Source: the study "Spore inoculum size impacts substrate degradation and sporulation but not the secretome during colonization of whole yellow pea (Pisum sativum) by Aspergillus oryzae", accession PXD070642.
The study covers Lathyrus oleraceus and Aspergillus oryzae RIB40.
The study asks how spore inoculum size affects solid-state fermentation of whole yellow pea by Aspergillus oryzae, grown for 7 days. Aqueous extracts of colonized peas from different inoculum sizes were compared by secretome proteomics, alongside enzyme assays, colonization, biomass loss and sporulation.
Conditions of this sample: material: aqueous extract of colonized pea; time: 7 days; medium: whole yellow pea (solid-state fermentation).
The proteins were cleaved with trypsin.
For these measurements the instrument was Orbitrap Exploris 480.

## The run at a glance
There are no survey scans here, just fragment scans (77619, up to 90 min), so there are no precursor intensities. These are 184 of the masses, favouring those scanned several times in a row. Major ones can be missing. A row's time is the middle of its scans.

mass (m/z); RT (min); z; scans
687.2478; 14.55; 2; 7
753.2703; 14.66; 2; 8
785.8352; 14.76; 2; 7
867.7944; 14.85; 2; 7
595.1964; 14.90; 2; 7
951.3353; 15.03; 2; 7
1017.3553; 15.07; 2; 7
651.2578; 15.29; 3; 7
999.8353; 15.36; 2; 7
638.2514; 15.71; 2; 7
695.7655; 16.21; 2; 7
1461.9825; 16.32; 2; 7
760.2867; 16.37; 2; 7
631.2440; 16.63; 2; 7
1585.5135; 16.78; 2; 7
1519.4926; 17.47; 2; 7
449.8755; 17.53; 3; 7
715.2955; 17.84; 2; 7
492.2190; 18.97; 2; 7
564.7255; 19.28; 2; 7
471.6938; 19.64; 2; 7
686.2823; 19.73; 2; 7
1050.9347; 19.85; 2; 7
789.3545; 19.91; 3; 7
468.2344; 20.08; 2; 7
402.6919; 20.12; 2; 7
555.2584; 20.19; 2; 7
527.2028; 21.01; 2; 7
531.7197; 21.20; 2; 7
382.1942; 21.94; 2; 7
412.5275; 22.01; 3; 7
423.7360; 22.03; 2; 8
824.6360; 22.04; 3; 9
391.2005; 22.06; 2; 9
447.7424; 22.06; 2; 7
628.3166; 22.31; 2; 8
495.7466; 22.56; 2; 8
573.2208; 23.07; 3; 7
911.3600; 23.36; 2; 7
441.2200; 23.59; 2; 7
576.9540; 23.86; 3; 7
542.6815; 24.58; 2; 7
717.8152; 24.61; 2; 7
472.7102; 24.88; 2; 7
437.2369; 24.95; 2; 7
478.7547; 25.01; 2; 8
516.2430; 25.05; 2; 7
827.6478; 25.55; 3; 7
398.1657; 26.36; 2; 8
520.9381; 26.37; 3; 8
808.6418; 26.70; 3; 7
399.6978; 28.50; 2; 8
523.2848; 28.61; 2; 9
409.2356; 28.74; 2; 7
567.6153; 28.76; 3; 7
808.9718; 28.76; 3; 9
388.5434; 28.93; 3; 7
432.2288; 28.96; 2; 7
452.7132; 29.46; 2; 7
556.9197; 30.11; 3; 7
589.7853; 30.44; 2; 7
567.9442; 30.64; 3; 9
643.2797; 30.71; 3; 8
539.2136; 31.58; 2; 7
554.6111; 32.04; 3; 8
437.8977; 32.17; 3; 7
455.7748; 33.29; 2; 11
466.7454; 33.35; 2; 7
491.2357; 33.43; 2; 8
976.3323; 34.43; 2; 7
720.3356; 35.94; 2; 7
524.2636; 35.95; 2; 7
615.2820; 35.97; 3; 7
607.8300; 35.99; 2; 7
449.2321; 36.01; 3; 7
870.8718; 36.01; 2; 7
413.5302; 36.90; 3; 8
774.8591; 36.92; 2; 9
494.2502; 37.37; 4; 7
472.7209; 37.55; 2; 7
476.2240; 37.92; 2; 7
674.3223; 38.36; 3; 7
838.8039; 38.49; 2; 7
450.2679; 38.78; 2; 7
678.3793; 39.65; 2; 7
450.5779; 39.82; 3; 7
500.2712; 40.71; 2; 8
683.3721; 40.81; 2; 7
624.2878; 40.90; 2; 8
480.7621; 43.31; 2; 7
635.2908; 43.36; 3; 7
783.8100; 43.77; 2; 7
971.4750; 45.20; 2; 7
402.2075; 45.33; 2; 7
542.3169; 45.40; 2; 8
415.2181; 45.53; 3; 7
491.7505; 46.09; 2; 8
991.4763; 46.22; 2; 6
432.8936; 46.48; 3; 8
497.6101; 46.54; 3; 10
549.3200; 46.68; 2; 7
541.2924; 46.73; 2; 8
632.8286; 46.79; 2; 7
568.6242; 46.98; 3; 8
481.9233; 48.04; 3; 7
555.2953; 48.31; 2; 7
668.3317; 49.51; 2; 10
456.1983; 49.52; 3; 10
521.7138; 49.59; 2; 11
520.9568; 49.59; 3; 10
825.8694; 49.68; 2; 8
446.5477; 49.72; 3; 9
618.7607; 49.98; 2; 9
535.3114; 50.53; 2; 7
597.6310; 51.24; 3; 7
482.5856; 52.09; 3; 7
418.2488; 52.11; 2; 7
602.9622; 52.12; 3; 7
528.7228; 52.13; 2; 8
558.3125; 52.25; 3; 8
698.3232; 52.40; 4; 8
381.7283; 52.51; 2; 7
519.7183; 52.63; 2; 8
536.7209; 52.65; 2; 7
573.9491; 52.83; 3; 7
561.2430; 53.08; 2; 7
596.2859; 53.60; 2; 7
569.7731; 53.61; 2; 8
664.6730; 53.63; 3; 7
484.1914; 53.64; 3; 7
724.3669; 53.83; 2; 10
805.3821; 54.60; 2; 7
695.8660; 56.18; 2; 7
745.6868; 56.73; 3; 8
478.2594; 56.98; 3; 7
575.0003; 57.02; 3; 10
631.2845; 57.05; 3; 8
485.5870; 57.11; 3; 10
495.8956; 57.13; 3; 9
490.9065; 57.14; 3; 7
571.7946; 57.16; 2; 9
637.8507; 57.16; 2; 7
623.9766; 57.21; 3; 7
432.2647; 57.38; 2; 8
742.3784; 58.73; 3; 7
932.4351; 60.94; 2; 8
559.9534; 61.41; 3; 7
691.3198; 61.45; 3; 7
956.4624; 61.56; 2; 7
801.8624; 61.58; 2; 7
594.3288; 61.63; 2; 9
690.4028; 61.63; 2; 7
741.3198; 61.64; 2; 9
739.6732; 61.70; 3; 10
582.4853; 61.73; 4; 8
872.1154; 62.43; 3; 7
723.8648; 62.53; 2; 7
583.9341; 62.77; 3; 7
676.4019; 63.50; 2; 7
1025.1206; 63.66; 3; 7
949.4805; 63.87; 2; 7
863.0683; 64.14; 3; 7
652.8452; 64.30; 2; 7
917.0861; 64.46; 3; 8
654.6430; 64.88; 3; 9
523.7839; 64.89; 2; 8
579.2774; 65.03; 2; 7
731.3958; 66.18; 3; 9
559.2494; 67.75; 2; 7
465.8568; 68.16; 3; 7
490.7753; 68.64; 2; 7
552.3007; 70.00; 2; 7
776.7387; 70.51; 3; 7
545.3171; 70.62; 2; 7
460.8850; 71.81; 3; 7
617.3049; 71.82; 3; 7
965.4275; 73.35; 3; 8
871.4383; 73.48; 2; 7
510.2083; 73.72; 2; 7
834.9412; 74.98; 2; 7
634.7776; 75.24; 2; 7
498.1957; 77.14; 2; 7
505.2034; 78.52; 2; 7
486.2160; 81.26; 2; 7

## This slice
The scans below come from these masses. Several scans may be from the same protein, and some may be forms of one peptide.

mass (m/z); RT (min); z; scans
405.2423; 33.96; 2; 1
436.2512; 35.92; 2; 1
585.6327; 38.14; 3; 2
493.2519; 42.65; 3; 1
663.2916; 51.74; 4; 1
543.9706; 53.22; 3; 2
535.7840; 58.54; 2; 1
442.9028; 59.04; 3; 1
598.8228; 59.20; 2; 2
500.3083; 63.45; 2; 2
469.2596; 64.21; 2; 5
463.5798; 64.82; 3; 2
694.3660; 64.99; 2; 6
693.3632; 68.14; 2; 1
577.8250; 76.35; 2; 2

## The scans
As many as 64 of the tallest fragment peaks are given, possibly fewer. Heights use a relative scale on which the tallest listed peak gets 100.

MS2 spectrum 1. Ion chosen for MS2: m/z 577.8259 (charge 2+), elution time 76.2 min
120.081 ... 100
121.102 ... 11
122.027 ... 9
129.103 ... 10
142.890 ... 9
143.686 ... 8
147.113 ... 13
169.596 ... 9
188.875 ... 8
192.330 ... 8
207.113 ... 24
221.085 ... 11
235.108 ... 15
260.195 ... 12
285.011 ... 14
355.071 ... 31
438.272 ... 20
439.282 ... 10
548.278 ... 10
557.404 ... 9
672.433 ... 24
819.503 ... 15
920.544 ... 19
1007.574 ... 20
Peptide call: FSTFDLAILK
Estimated confidence: firm
Assigned peaks:
m/z 120.081: imm F
m/z 129.103: y1-H2O
m/z 147.113: y1
m/z 207.113: a2
m/z 235.108: b2
m/z 260.195: y2
m/z 557.404: y5
m/z 672.433: y6
m/z 819.503: y7
m/z 920.544: y8
m/z 1007.574: y9

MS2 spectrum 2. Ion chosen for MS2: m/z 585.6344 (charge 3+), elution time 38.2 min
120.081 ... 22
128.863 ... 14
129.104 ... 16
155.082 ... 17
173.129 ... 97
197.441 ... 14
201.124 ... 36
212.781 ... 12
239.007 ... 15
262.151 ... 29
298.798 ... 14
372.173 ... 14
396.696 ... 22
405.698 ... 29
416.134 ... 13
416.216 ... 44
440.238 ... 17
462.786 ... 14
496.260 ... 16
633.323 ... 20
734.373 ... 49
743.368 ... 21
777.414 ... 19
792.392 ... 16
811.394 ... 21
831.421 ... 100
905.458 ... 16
Peptide call: TVFHSHTLPTELESR with an M+1 precursor
Estimated confidence: good
Assigned peaks:
m/z 120.081: imm F
m/z 173.129: a2
m/z 201.124: b2
m/z 262.151: y2
m/z 396.696: b7-H2O^2
m/z 405.698: b7^2
m/z 416.216: y7^2
m/z 633.323: y5
m/z 734.373: y6
m/z 792.392: b7-H2O
m/z 831.421: y7
m/z 905.458: b8-H2O

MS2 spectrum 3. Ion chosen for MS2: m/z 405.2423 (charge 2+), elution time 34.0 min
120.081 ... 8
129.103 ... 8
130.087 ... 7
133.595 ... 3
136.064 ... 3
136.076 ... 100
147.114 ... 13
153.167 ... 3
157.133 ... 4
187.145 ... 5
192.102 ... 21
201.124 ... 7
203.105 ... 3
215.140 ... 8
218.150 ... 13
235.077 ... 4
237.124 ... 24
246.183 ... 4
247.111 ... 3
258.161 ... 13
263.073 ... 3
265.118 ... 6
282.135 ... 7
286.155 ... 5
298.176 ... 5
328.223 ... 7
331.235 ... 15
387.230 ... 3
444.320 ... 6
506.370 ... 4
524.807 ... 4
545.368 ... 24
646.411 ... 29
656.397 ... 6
Peptide call: YTTILAK
Estimated confidence: firm
Assigned peaks:
m/z 129.103: y1-H2O
m/z 130.087: y1-NH3
m/z 136.076: imm Y
m/z 147.114: y1
m/z 187.145: TI-CO internal
m/z 201.124: y2-NH3
m/z 203.105: TT internal
m/z 215.140: TI internal
m/z 218.150: y2
m/z 237.124: a2
m/z 247.111: b2-H2O
m/z 265.118: b2
m/z 328.223: TIL internal
m/z 331.235: y3
m/z 444.320: y4
m/z 545.368: y5
m/z 646.411: y6

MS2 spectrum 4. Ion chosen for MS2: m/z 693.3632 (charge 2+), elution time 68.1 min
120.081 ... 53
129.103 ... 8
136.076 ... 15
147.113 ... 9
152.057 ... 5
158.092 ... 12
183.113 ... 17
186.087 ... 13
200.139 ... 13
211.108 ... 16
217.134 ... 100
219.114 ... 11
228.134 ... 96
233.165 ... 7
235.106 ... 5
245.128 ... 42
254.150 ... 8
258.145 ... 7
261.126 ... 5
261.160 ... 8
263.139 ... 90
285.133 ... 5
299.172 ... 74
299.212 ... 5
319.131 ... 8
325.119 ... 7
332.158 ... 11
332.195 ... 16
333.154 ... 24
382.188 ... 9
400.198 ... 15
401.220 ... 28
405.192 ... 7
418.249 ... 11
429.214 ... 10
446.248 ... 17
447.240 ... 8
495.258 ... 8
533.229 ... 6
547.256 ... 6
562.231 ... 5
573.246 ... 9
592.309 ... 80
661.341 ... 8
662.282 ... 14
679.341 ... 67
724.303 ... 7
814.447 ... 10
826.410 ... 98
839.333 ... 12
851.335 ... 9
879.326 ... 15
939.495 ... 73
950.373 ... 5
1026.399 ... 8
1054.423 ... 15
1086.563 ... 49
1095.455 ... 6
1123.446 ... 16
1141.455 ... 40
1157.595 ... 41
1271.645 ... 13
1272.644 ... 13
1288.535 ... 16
Peptide call: INAFLFSPYGQK with an M+1 precursor
Estimated confidence: firm
Assigned peaks:
m/z 120.081: imm F
m/z 129.103: y1-H2O
m/z 136.076: imm Y
m/z 147.113: y1
m/z 158.092: NA-CO internal
m/z 186.087: NA internal
m/z 200.139: a2
m/z 211.108: b2-NH3
m/z 219.114: AF internal
m/z 228.134: b2
m/z 233.165: FL-CO internal
m/z 235.106: FS internal
m/z 258.145: y2-NH3
m/z 261.126: PY internal
m/z 261.160: FL internal
m/z 299.172: b3
m/z 332.158: FSP internal
m/z 332.195: y3
m/z 333.154: NAF internal
m/z 405.192: y7-NH3^2
m/z 429.214: b4-NH3
m/z 495.258: y4
m/z 592.309: y5
m/z 679.341: y6
m/z 826.410: y7
m/z 939.495: y8
m/z 1086.563: y9
m/z 1157.595: y10
m/z 1271.645: y11
m/z 1272.644: y11+i

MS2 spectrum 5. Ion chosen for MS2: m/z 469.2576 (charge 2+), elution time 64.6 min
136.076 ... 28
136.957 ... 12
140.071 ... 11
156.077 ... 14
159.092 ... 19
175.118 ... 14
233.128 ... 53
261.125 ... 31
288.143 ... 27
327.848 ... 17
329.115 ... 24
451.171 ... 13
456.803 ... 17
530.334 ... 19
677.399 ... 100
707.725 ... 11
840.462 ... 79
Peptide call: PYFELLR
Estimated confidence: firm
Assigned peaks:
m/z 136.076: imm Y
m/z 175.118: y1
m/z 233.128: a2
m/z 261.125: b2
m/z 530.334: y4
m/z 677.399: y5
m/z 840.462: y6

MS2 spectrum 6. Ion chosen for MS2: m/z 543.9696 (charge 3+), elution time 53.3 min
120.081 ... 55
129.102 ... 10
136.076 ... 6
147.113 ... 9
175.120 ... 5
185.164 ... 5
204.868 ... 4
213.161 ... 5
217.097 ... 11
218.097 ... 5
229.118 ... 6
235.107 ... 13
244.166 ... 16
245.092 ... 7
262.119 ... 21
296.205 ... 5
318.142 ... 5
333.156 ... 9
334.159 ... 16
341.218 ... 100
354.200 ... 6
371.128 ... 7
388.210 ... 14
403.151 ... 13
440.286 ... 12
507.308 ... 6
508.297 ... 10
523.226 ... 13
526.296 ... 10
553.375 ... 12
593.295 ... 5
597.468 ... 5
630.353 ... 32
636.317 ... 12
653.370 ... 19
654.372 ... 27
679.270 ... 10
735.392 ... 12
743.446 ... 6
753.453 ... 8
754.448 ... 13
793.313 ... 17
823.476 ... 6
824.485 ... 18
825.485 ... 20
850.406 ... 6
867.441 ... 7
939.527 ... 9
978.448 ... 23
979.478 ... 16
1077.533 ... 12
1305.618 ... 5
Peptide call: DGNVHIVDQVLVPPK
Estimated confidence: firm
Assigned peaks:
m/z 129.102: y1-H2O
m/z 147.113: y1
m/z 244.166: y2
m/z 262.119: b5^2
m/z 341.218: y3
m/z 440.286: y4
m/z 523.226: b5
m/z 553.375: y5
m/z 636.317: b6
m/z 735.392: b7
m/z 850.406: b8
m/z 1077.533: b10

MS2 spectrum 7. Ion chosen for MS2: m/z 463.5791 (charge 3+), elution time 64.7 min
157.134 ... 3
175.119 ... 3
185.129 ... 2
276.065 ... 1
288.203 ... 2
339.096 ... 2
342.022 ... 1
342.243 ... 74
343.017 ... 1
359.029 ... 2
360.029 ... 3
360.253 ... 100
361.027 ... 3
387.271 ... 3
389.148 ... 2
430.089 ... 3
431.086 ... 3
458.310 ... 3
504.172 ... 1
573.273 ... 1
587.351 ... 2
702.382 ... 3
Peptide call: AILC[Carbamidomethyl]DIDEAVIR with an M+1 precursor
Estimated confidence: good
Assigned peaks:
m/z 157.134: a2
m/z 175.119: y1
m/z 185.129: b2
m/z 288.203: y2
m/z 387.271: y3
m/z 458.310: y4
m/z 573.273: b5
m/z 587.351: y5
m/z 702.382: y6

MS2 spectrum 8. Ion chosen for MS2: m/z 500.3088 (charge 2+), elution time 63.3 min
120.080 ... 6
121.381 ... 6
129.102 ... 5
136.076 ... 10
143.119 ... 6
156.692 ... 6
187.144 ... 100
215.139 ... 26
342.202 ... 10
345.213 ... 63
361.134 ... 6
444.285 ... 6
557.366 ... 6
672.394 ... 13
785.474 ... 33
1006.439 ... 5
Peptide call: TLLDLVPTK
Estimated confidence: firm
Assigned peaks:
m/z 129.102: y1-H2O
m/z 187.144: a2
m/z 215.139: b2
m/z 342.202: LLD internal
m/z 345.213: y3
m/z 444.285: y4
m/z 557.366: y5
m/z 672.394: y6
m/z 785.474: y7

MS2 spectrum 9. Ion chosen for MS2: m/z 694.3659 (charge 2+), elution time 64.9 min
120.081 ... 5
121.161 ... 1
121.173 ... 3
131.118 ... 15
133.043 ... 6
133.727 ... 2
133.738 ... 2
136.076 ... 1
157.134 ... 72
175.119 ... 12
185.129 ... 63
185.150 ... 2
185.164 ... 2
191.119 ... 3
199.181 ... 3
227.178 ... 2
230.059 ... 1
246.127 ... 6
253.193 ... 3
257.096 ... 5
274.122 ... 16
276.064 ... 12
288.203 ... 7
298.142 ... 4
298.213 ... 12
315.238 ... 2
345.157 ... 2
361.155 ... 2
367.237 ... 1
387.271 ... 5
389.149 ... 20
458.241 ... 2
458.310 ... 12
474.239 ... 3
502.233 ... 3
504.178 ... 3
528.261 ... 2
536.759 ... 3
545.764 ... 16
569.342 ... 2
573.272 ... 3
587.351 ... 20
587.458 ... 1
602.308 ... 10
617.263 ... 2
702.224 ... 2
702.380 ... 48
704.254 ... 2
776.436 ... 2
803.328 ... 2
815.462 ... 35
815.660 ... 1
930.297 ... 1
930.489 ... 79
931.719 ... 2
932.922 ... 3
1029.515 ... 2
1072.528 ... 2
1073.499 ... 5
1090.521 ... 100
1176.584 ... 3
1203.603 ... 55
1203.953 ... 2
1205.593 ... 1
Peptide call: AILC[Carbamidomethyl]DIDEAVIR
Estimated confidence: firm
Assigned peaks:
m/z 133.043: imm C(cam)
m/z 157.134: a2
m/z 175.119: y1
m/z 185.129: b2
m/z 199.181: IL-CO internal
m/z 227.178: IL internal
m/z 246.127: LC[Carbamidomethyl]-CO internal
m/z 274.122: LC[Carbamidomethyl] internal
m/z 276.064: C[Carbamidomethyl]D internal
m/z 288.203: y2
m/z 298.213: b3
m/z 387.271: y3
m/z 389.149: LC[Carbamidomethyl]D internal
m/z 458.241: b4
m/z 458.310: y4
m/z 502.233: ILC[Carbamidomethyl]D internal
m/z 504.178: C[Carbamidomethyl]DID internal
m/z 536.759: y9-H2O^2
m/z 545.764: y9^2
m/z 569.342: y5-H2O
m/z 573.272: b5
m/z 587.351: y5
m/z 602.308: y10^2
m/z 702.380: y6
m/z 815.462: y7
m/z 930.489: y8
m/z 1073.499: y9-NH3
m/z 1090.521: y9
m/z 1203.603: y10

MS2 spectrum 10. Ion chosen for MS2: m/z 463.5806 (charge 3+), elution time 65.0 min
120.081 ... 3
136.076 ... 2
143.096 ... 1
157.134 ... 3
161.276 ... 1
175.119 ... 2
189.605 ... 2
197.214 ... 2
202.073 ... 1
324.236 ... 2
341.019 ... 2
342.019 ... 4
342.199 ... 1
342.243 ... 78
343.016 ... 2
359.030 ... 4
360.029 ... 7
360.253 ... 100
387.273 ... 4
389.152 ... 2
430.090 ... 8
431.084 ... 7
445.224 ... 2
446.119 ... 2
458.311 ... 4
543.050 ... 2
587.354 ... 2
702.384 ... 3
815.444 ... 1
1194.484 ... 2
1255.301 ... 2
Peptide call: AILC[Carbamidomethyl]DIDEAVIR with an M+1 precursor
Estimated confidence: good
Assigned peaks:
m/z 157.134: a2
m/z 175.119: y1
m/z 387.273: y3
m/z 458.311: y4
m/z 587.354: y5
m/z 702.384: y6

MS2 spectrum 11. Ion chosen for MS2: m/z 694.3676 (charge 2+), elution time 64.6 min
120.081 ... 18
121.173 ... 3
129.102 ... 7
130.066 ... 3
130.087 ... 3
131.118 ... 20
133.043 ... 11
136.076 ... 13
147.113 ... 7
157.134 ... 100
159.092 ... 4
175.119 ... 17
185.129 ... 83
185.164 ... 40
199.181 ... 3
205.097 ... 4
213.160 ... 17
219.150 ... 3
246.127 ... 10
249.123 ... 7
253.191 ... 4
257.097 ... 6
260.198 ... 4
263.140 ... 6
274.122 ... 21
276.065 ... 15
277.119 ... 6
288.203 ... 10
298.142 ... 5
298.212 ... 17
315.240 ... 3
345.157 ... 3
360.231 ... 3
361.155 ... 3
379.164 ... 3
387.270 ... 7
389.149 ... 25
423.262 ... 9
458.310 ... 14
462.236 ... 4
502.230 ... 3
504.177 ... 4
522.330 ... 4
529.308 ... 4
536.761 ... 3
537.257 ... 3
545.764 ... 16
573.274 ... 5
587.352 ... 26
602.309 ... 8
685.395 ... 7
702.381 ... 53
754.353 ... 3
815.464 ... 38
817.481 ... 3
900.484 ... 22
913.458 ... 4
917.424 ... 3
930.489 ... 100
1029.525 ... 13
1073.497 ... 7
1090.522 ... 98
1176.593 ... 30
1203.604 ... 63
Same precursor as scan 9 and at about the same time. Recurring here: scan 9's y5, y6, y7, y8, y9, y9^2, y10 and y10^2.
Peptide call: AILC[Carbamidomethyl]DIDEAVIR
Estimated confidence: firm
Assigned peaks:
m/z 133.043: imm C(cam)
m/z 157.134: a2
m/z 175.119: y1
m/z 185.129: b2
m/z 246.127: LC[Carbamidomethyl]-CO internal
m/z 274.122: LC[Carbamidomethyl] internal
m/z 276.065: C[Carbamidomethyl]D internal
m/z 288.203: y2
m/z 298.212: b3
m/z 387.270: y3
m/z 389.149: LC[Carbamidomethyl]D internal
m/z 458.310: y4
m/z 502.230: ILC[Carbamidomethyl]D internal
m/z 504.177: C[Carbamidomethyl]DID internal
m/z 536.761: y9-H2O^2
m/z 537.257: y9-NH3^2
m/z 545.764: y9^2
m/z 573.274: b5
m/z 587.352: y5
m/z 602.309: y10^2
m/z 702.381: y6
m/z 815.464: y7
m/z 913.458: y8-NH3
m/z 930.489: y8
m/z 1073.497: y9-NH3
m/z 1090.522: y9
m/z 1203.604: y10
Likely interfering peptide: LVFESQYVYLK (2+, m/z 694.87): y1 147.113, b2 213.160, y2 260.198, b3 360.231, y3 423.262, y4 522.330, y5 685.395, y7 900.484, y8 1029.525, y9 1176.593

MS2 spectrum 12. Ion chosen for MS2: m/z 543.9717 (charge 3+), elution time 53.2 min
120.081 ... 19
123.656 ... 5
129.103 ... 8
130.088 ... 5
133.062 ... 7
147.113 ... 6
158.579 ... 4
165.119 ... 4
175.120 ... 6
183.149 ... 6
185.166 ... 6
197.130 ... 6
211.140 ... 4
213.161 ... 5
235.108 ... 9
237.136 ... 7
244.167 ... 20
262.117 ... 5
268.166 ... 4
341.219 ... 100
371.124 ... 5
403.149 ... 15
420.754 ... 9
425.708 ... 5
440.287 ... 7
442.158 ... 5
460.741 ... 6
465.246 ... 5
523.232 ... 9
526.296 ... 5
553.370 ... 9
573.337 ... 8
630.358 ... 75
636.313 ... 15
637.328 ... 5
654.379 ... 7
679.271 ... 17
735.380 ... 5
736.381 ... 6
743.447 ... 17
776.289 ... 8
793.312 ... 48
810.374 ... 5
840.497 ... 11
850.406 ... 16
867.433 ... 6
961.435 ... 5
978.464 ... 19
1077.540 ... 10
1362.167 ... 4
The same precursor as scan 6 and at about the same time. Recurring here: scan 6's b7, b8, b10, y1, y2, y3, y4 and y5.
Peptide call: DGNVHIVDQVLVPPK
Estimated confidence: firm
Assigned peaks:
m/z 129.103: y1-H2O
m/z 130.088: y1-NH3
m/z 147.113: y1
m/z 244.167: y2
m/z 262.117: b5^2
m/z 341.219: y3
m/z 425.708: b8^2
m/z 440.287: y4
m/z 465.246: HIVD internal
m/z 523.232: b5
m/z 553.370: y5
m/z 636.313: b6
m/z 735.380: b7
m/z 850.406: b8
m/z 961.435: b9-NH3
m/z 978.464: b9
m/z 1077.540: b10
Likely interfering peptide: HVDPDDNPLGGLVER (3+, m/z 544.94): y1 175.120, b2 237.136, y5 573.337, y6 630.358, b6 679.271, y7 743.447, b7 793.312, y8 840.497

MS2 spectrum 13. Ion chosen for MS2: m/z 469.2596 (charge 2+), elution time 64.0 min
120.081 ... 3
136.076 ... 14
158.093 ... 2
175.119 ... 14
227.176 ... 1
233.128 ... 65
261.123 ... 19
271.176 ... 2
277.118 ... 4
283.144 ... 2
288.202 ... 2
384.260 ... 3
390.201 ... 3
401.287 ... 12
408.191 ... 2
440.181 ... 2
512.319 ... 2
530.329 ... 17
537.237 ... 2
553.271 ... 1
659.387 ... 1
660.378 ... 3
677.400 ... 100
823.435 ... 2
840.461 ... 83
The same precursor as scan 5. Recurring here: scan 5's b2, y1, y4, y5 and y6.
Peptide call: PYFELLR
Estimated confidence: firm
Assigned peaks:
m/z 120.081: imm F
m/z 136.076: imm Y
m/z 158.093: y1-NH3
m/z 175.119: y1
m/z 227.176: LL internal
m/z 233.128: a2
m/z 261.123: b2
m/z 271.176: y2-NH3
m/z 277.118: FE internal
m/z 288.202: y2
m/z 384.260: y3-NH3
m/z 390.201: FEL internal
m/z 401.287: y3
m/z 408.191: b3
m/z 440.181: YFE internal
m/z 512.319: y4-H2O
m/z 530.329: y4
m/z 537.237: b4
m/z 659.387: y5-H2O
m/z 677.400: y5
m/z 823.435: y6-NH3
m/z 840.461: y6

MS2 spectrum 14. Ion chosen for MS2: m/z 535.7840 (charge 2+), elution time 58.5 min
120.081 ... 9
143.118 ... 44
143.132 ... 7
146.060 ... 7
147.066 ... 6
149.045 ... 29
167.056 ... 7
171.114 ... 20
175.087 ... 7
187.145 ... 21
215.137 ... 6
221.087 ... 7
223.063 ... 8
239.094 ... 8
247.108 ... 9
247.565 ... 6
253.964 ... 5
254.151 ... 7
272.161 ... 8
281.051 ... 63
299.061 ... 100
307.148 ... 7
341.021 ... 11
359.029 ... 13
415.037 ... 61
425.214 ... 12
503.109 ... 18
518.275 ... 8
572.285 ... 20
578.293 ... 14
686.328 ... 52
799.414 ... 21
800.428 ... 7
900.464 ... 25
Peptide call: GLTLNFYSR
Estimated confidence: firm
Assigned peaks:
m/z 120.081: imm F
m/z 143.118: a2
m/z 171.114: b2
m/z 254.151: b3-H2O
m/z 272.161: b3
m/z 425.214: y3
m/z 572.285: y4
m/z 686.328: y5
m/z 799.414: y6
m/z 900.464: y7

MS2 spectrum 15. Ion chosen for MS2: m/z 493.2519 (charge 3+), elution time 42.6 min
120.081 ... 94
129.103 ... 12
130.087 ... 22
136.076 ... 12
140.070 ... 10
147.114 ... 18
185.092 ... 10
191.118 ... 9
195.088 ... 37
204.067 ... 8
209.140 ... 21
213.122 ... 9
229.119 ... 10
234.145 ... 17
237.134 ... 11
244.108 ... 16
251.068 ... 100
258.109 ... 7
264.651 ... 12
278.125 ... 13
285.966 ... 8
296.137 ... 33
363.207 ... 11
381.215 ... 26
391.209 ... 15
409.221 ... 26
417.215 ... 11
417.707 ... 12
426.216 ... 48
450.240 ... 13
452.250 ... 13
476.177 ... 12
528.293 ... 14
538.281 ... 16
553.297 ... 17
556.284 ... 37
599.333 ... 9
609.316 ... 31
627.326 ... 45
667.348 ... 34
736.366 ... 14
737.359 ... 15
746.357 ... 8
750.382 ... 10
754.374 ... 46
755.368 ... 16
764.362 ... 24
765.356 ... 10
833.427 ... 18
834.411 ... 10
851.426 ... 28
Peptide call: GHTIFAPSNTAFSK
Estimated confidence: firm
Assigned peaks:
m/z 120.081: imm F
m/z 129.103: y1-H2O
m/z 130.087: y1-NH3
m/z 147.114: y1
m/z 185.092: PS internal
m/z 195.088: b2
m/z 234.145: y2
m/z 278.125: b3-H2O
m/z 296.137: b3
m/z 363.207: y3-H2O
m/z 381.215: y3
m/z 391.209: b4-H2O
m/z 409.221: b4
m/z 417.215: y8-H2O^2
m/z 417.707: y8-NH3^2
m/z 426.216: y8^2
m/z 452.250: y4
m/z 528.293: a5
m/z 538.281: b5-H2O
m/z 553.297: y5
m/z 556.284: b5
m/z 599.333: a6
m/z 609.316: b6-H2O
m/z 627.326: b6
m/z 667.348: y6
m/z 736.366: y7-H2O
m/z 737.359: y7-NH3
m/z 754.374: y7
m/z 833.427: y8-H2O
m/z 834.411: y8-NH3
m/z 851.426: y8

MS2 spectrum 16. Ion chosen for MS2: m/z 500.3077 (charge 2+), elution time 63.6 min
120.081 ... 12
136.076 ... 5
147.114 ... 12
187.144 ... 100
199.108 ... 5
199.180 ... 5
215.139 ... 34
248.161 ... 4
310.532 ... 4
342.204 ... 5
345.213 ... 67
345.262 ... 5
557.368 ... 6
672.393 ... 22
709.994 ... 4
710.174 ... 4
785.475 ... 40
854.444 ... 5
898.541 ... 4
Same precursor as scan 8 and at about the same time. Recurring here: that scan's b2, y3, y5, y6 and y7.
Peptide call: TLLDLVPTK
Estimated confidence: firm
Assigned peaks:
m/z 147.114: y1
m/z 187.144: a2
m/z 199.108: PT internal
m/z 215.139: b2
m/z 248.161: y2
m/z 342.204: LLD internal
m/z 345.213: y3
m/z 557.368: y5
m/z 672.393: y6
m/z 785.475: y7

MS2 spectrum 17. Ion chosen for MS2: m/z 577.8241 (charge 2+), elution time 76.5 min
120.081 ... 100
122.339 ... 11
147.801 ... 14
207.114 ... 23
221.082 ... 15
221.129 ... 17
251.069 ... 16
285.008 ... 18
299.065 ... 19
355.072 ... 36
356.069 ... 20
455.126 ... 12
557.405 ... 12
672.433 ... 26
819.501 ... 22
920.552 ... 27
The same precursor as scan 1 and at about the same time. The peaks in common include that scan's y5, y6, y7 and y8.
Peptide call: FSTFDLAILK
Estimated confidence: good
Assigned peaks:
m/z 120.081: imm F
m/z 207.114: a2
m/z 557.405: y5
m/z 672.433: y6
m/z 819.501: y7
m/z 920.552: y8

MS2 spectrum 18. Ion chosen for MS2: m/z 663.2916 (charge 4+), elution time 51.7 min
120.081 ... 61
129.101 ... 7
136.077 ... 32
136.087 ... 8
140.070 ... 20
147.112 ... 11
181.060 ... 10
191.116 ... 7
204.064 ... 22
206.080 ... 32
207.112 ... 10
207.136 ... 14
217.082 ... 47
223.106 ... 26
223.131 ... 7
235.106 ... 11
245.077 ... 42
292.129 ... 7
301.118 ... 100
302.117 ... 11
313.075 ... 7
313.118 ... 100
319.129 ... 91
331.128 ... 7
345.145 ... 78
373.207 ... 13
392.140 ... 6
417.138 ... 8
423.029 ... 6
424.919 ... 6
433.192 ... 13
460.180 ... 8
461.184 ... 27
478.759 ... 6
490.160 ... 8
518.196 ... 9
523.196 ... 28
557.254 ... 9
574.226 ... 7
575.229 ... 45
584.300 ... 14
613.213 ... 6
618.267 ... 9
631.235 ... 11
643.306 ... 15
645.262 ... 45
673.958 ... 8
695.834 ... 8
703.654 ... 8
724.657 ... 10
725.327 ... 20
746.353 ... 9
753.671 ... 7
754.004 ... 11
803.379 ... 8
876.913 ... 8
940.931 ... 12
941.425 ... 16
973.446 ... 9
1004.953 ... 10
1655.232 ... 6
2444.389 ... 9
Peptide call: DEFSYQEM[Oxidation]ITHLAM[Oxidation]NSHPNPEK
Estimated confidence: good
Assigned peaks:
m/z 120.081: imm F
m/z 129.101: y1-H2O
m/z 136.077: imm Y
m/z 147.112: y1
m/z 217.082: a2
m/z 245.077: b2
m/z 373.207: y3
m/z 392.140: b3
m/z 584.300: y5
m/z 695.834: y12^2
m/z 724.657: y18^3
m/z 746.353: y13^2
m/z 753.671: y19^3
m/z 754.004: y19^3+i
m/z 940.931: y16^2
m/z 941.425: y16^2+i
m/z 1004.953: y17^2

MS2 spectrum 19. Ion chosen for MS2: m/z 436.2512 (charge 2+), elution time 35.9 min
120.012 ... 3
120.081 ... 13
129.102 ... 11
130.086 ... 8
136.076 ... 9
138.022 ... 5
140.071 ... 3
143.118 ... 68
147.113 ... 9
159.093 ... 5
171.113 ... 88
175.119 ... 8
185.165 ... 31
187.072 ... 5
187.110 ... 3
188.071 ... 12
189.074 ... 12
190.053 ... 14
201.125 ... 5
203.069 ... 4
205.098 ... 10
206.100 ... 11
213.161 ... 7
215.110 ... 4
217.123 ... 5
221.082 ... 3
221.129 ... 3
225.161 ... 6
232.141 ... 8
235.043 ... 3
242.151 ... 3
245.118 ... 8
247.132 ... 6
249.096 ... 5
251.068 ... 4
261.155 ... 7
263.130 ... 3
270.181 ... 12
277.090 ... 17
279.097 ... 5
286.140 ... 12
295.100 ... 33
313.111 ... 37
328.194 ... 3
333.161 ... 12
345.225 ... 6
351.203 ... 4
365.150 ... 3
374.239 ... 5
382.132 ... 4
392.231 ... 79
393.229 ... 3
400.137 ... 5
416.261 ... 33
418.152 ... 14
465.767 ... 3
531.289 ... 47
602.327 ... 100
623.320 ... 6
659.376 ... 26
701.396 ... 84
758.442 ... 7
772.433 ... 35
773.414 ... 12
Peptide call: VAVADALGR
Estimated confidence: firm
Assigned peaks:
m/z 143.118: a2
m/z 171.113: b2
m/z 175.119: y1
m/z 187.072: AD internal
m/z 232.141: y2
m/z 242.151: AVA internal
m/z 270.181: b3
m/z 286.140: VAD internal
m/z 345.225: y3
m/z 351.203: y7^2
m/z 416.261: y4
m/z 531.289: y5
m/z 602.327: y6
m/z 701.396: y7
m/z 772.433: y8

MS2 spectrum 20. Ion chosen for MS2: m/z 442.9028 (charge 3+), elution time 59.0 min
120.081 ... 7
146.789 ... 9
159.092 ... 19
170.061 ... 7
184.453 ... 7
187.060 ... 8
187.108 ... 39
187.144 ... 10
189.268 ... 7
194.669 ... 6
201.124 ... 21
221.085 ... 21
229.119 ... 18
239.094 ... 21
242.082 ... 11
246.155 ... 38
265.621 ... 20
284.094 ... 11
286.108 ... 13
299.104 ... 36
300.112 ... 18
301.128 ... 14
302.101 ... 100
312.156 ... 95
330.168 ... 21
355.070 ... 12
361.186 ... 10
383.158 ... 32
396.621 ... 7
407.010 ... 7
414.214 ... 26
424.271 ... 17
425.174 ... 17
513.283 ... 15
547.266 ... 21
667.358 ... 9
Peptide call: YHLVPGLWDAR
Estimated confidence: firm
Assigned peaks:
m/z 159.092: imm W
m/z 246.155: y2
m/z 265.621: y4-NH3^2
m/z 301.128: b2
m/z 361.186: y3
m/z 414.214: b3
m/z 513.283: b4
m/z 547.266: y4
m/z 667.358: b6

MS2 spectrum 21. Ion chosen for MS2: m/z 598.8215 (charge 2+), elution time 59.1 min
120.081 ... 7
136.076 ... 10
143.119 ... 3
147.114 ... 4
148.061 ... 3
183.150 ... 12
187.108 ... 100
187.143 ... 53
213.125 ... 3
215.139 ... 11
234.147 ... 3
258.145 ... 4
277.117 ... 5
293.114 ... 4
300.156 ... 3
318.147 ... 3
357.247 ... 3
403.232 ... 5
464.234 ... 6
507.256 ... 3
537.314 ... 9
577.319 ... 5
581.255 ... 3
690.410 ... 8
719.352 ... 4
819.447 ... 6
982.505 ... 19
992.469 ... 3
Peptide call: TIYELITESK
Estimated confidence: firm
Assigned peaks:
m/z 136.076: imm Y
m/z 147.114: y1
m/z 187.143: a2
m/z 215.139: b2
m/z 234.147: y2
m/z 293.114: YE internal
m/z 464.234: y4
m/z 577.319: y5
m/z 690.410: y6
m/z 819.447: y7
m/z 982.505: y8

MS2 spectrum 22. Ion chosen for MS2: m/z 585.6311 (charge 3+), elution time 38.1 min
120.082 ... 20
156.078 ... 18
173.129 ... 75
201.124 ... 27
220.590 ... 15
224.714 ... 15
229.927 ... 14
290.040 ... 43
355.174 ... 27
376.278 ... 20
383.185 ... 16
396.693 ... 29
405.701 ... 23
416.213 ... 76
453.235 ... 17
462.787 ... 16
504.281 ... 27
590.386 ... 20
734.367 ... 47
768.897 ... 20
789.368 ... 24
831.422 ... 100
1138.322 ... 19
Peptide call: TVFHSHTLPTELESR with an M+1 precursor
Estimated confidence: good
Assigned peaks:
m/z 120.082: imm F
m/z 173.129: a2
m/z 201.124: b2
m/z 355.174: b6^2
m/z 396.693: b7-H2O^2
m/z 405.701: b7^2
m/z 416.213: y7^2
m/z 453.235: b8-H2O^2
m/z 504.281: y4
m/z 734.367: y6
m/z 831.422: y7

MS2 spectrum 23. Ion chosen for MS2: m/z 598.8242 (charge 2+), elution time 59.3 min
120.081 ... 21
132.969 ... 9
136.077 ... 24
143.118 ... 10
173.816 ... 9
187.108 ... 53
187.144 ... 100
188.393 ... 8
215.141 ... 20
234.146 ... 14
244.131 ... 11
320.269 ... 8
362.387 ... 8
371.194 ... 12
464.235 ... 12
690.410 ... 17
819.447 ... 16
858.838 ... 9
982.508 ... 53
The same precursor as scan 21 and at about the same time. The peaks in common include that scan's b2, y2, y4, y6, y7 and y8.
Peptide call: TIYELITESK
Estimated confidence: firm
Assigned peaks:
m/z 136.077: imm Y
m/z 187.144: a2
m/z 215.141: b2
m/z 234.146: y2
m/z 464.235: y4
m/z 690.410: y6
m/z 819.447: y7
m/z 982.508: y8

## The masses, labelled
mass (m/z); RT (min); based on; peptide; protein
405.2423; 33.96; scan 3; YTTILAK; DNA, SC011 (Q2U0M3)
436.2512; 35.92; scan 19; VAVADALGR; DNA, SC011 (Q2U0M3)
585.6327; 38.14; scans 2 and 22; TVFHSHTLPTELESR with an M+1 precursor; DNA, SC011 (Q2U0M3)
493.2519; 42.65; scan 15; GHTIFAPSNTAFSK; DNA, SC011 (Q2U0M3)
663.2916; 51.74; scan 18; DEFSYQEM[Oxidation]ITHLAM[Oxidation]NSHPNPEK; DNA, SC012 (Q2UCM3)
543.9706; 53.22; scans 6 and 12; DGNVHIVDQVLVPPK; DNA, SC011 (Q2U0M3)
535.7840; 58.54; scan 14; GLTLNFYSR; DNA, SC011 (Q2U0M3)
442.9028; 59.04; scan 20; YHLVPGLWDAR; DNA, SC011 (Q2U0M3)
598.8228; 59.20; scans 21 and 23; TIYELITESK; DNA, SC011 (Q2U0M3)
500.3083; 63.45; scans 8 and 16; TLLDLVPTK; DNA, SC011 (Q2U0M3)
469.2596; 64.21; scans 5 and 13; PYFELLR; DNA, SC012 (Q2UCM3)
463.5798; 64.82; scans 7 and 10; AILC[Carbamidomethyl]DIDEAVIR with an M+1 precursor; DNA, SC012 (Q2UCM3)
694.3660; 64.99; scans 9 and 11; AILC[Carbamidomethyl]DIDEAVIR; DNA, SC012 (Q2UCM3)
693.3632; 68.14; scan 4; INAFLFSPYGQK with an M+1 precursor; DNA, SC011 (Q2U0M3)
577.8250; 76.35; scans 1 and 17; FSTFDLAILK; DNA, SC011 (Q2U0M3)

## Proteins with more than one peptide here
- Scans 1, 2, 3, 4, 6, 8, 12, 14, 15, 16, 17, 19, 20, 21, 22 and 23: 11 peptides of DNA, SC011 (AO090011000381, Q2U0M3). These scans cover residues 120-136, 187-212, 230-238, 266-284, 300-313, 318-329 and 400-423 of its 472 residues.
- Scans 5, 7, 9, 10, 11, 13 and 18: 3 peptides of DNA, SC012 (AO090012000528, Q2UCM3). These scans cover residues 49-70, 94-105 and 162-168 of its 244 residues.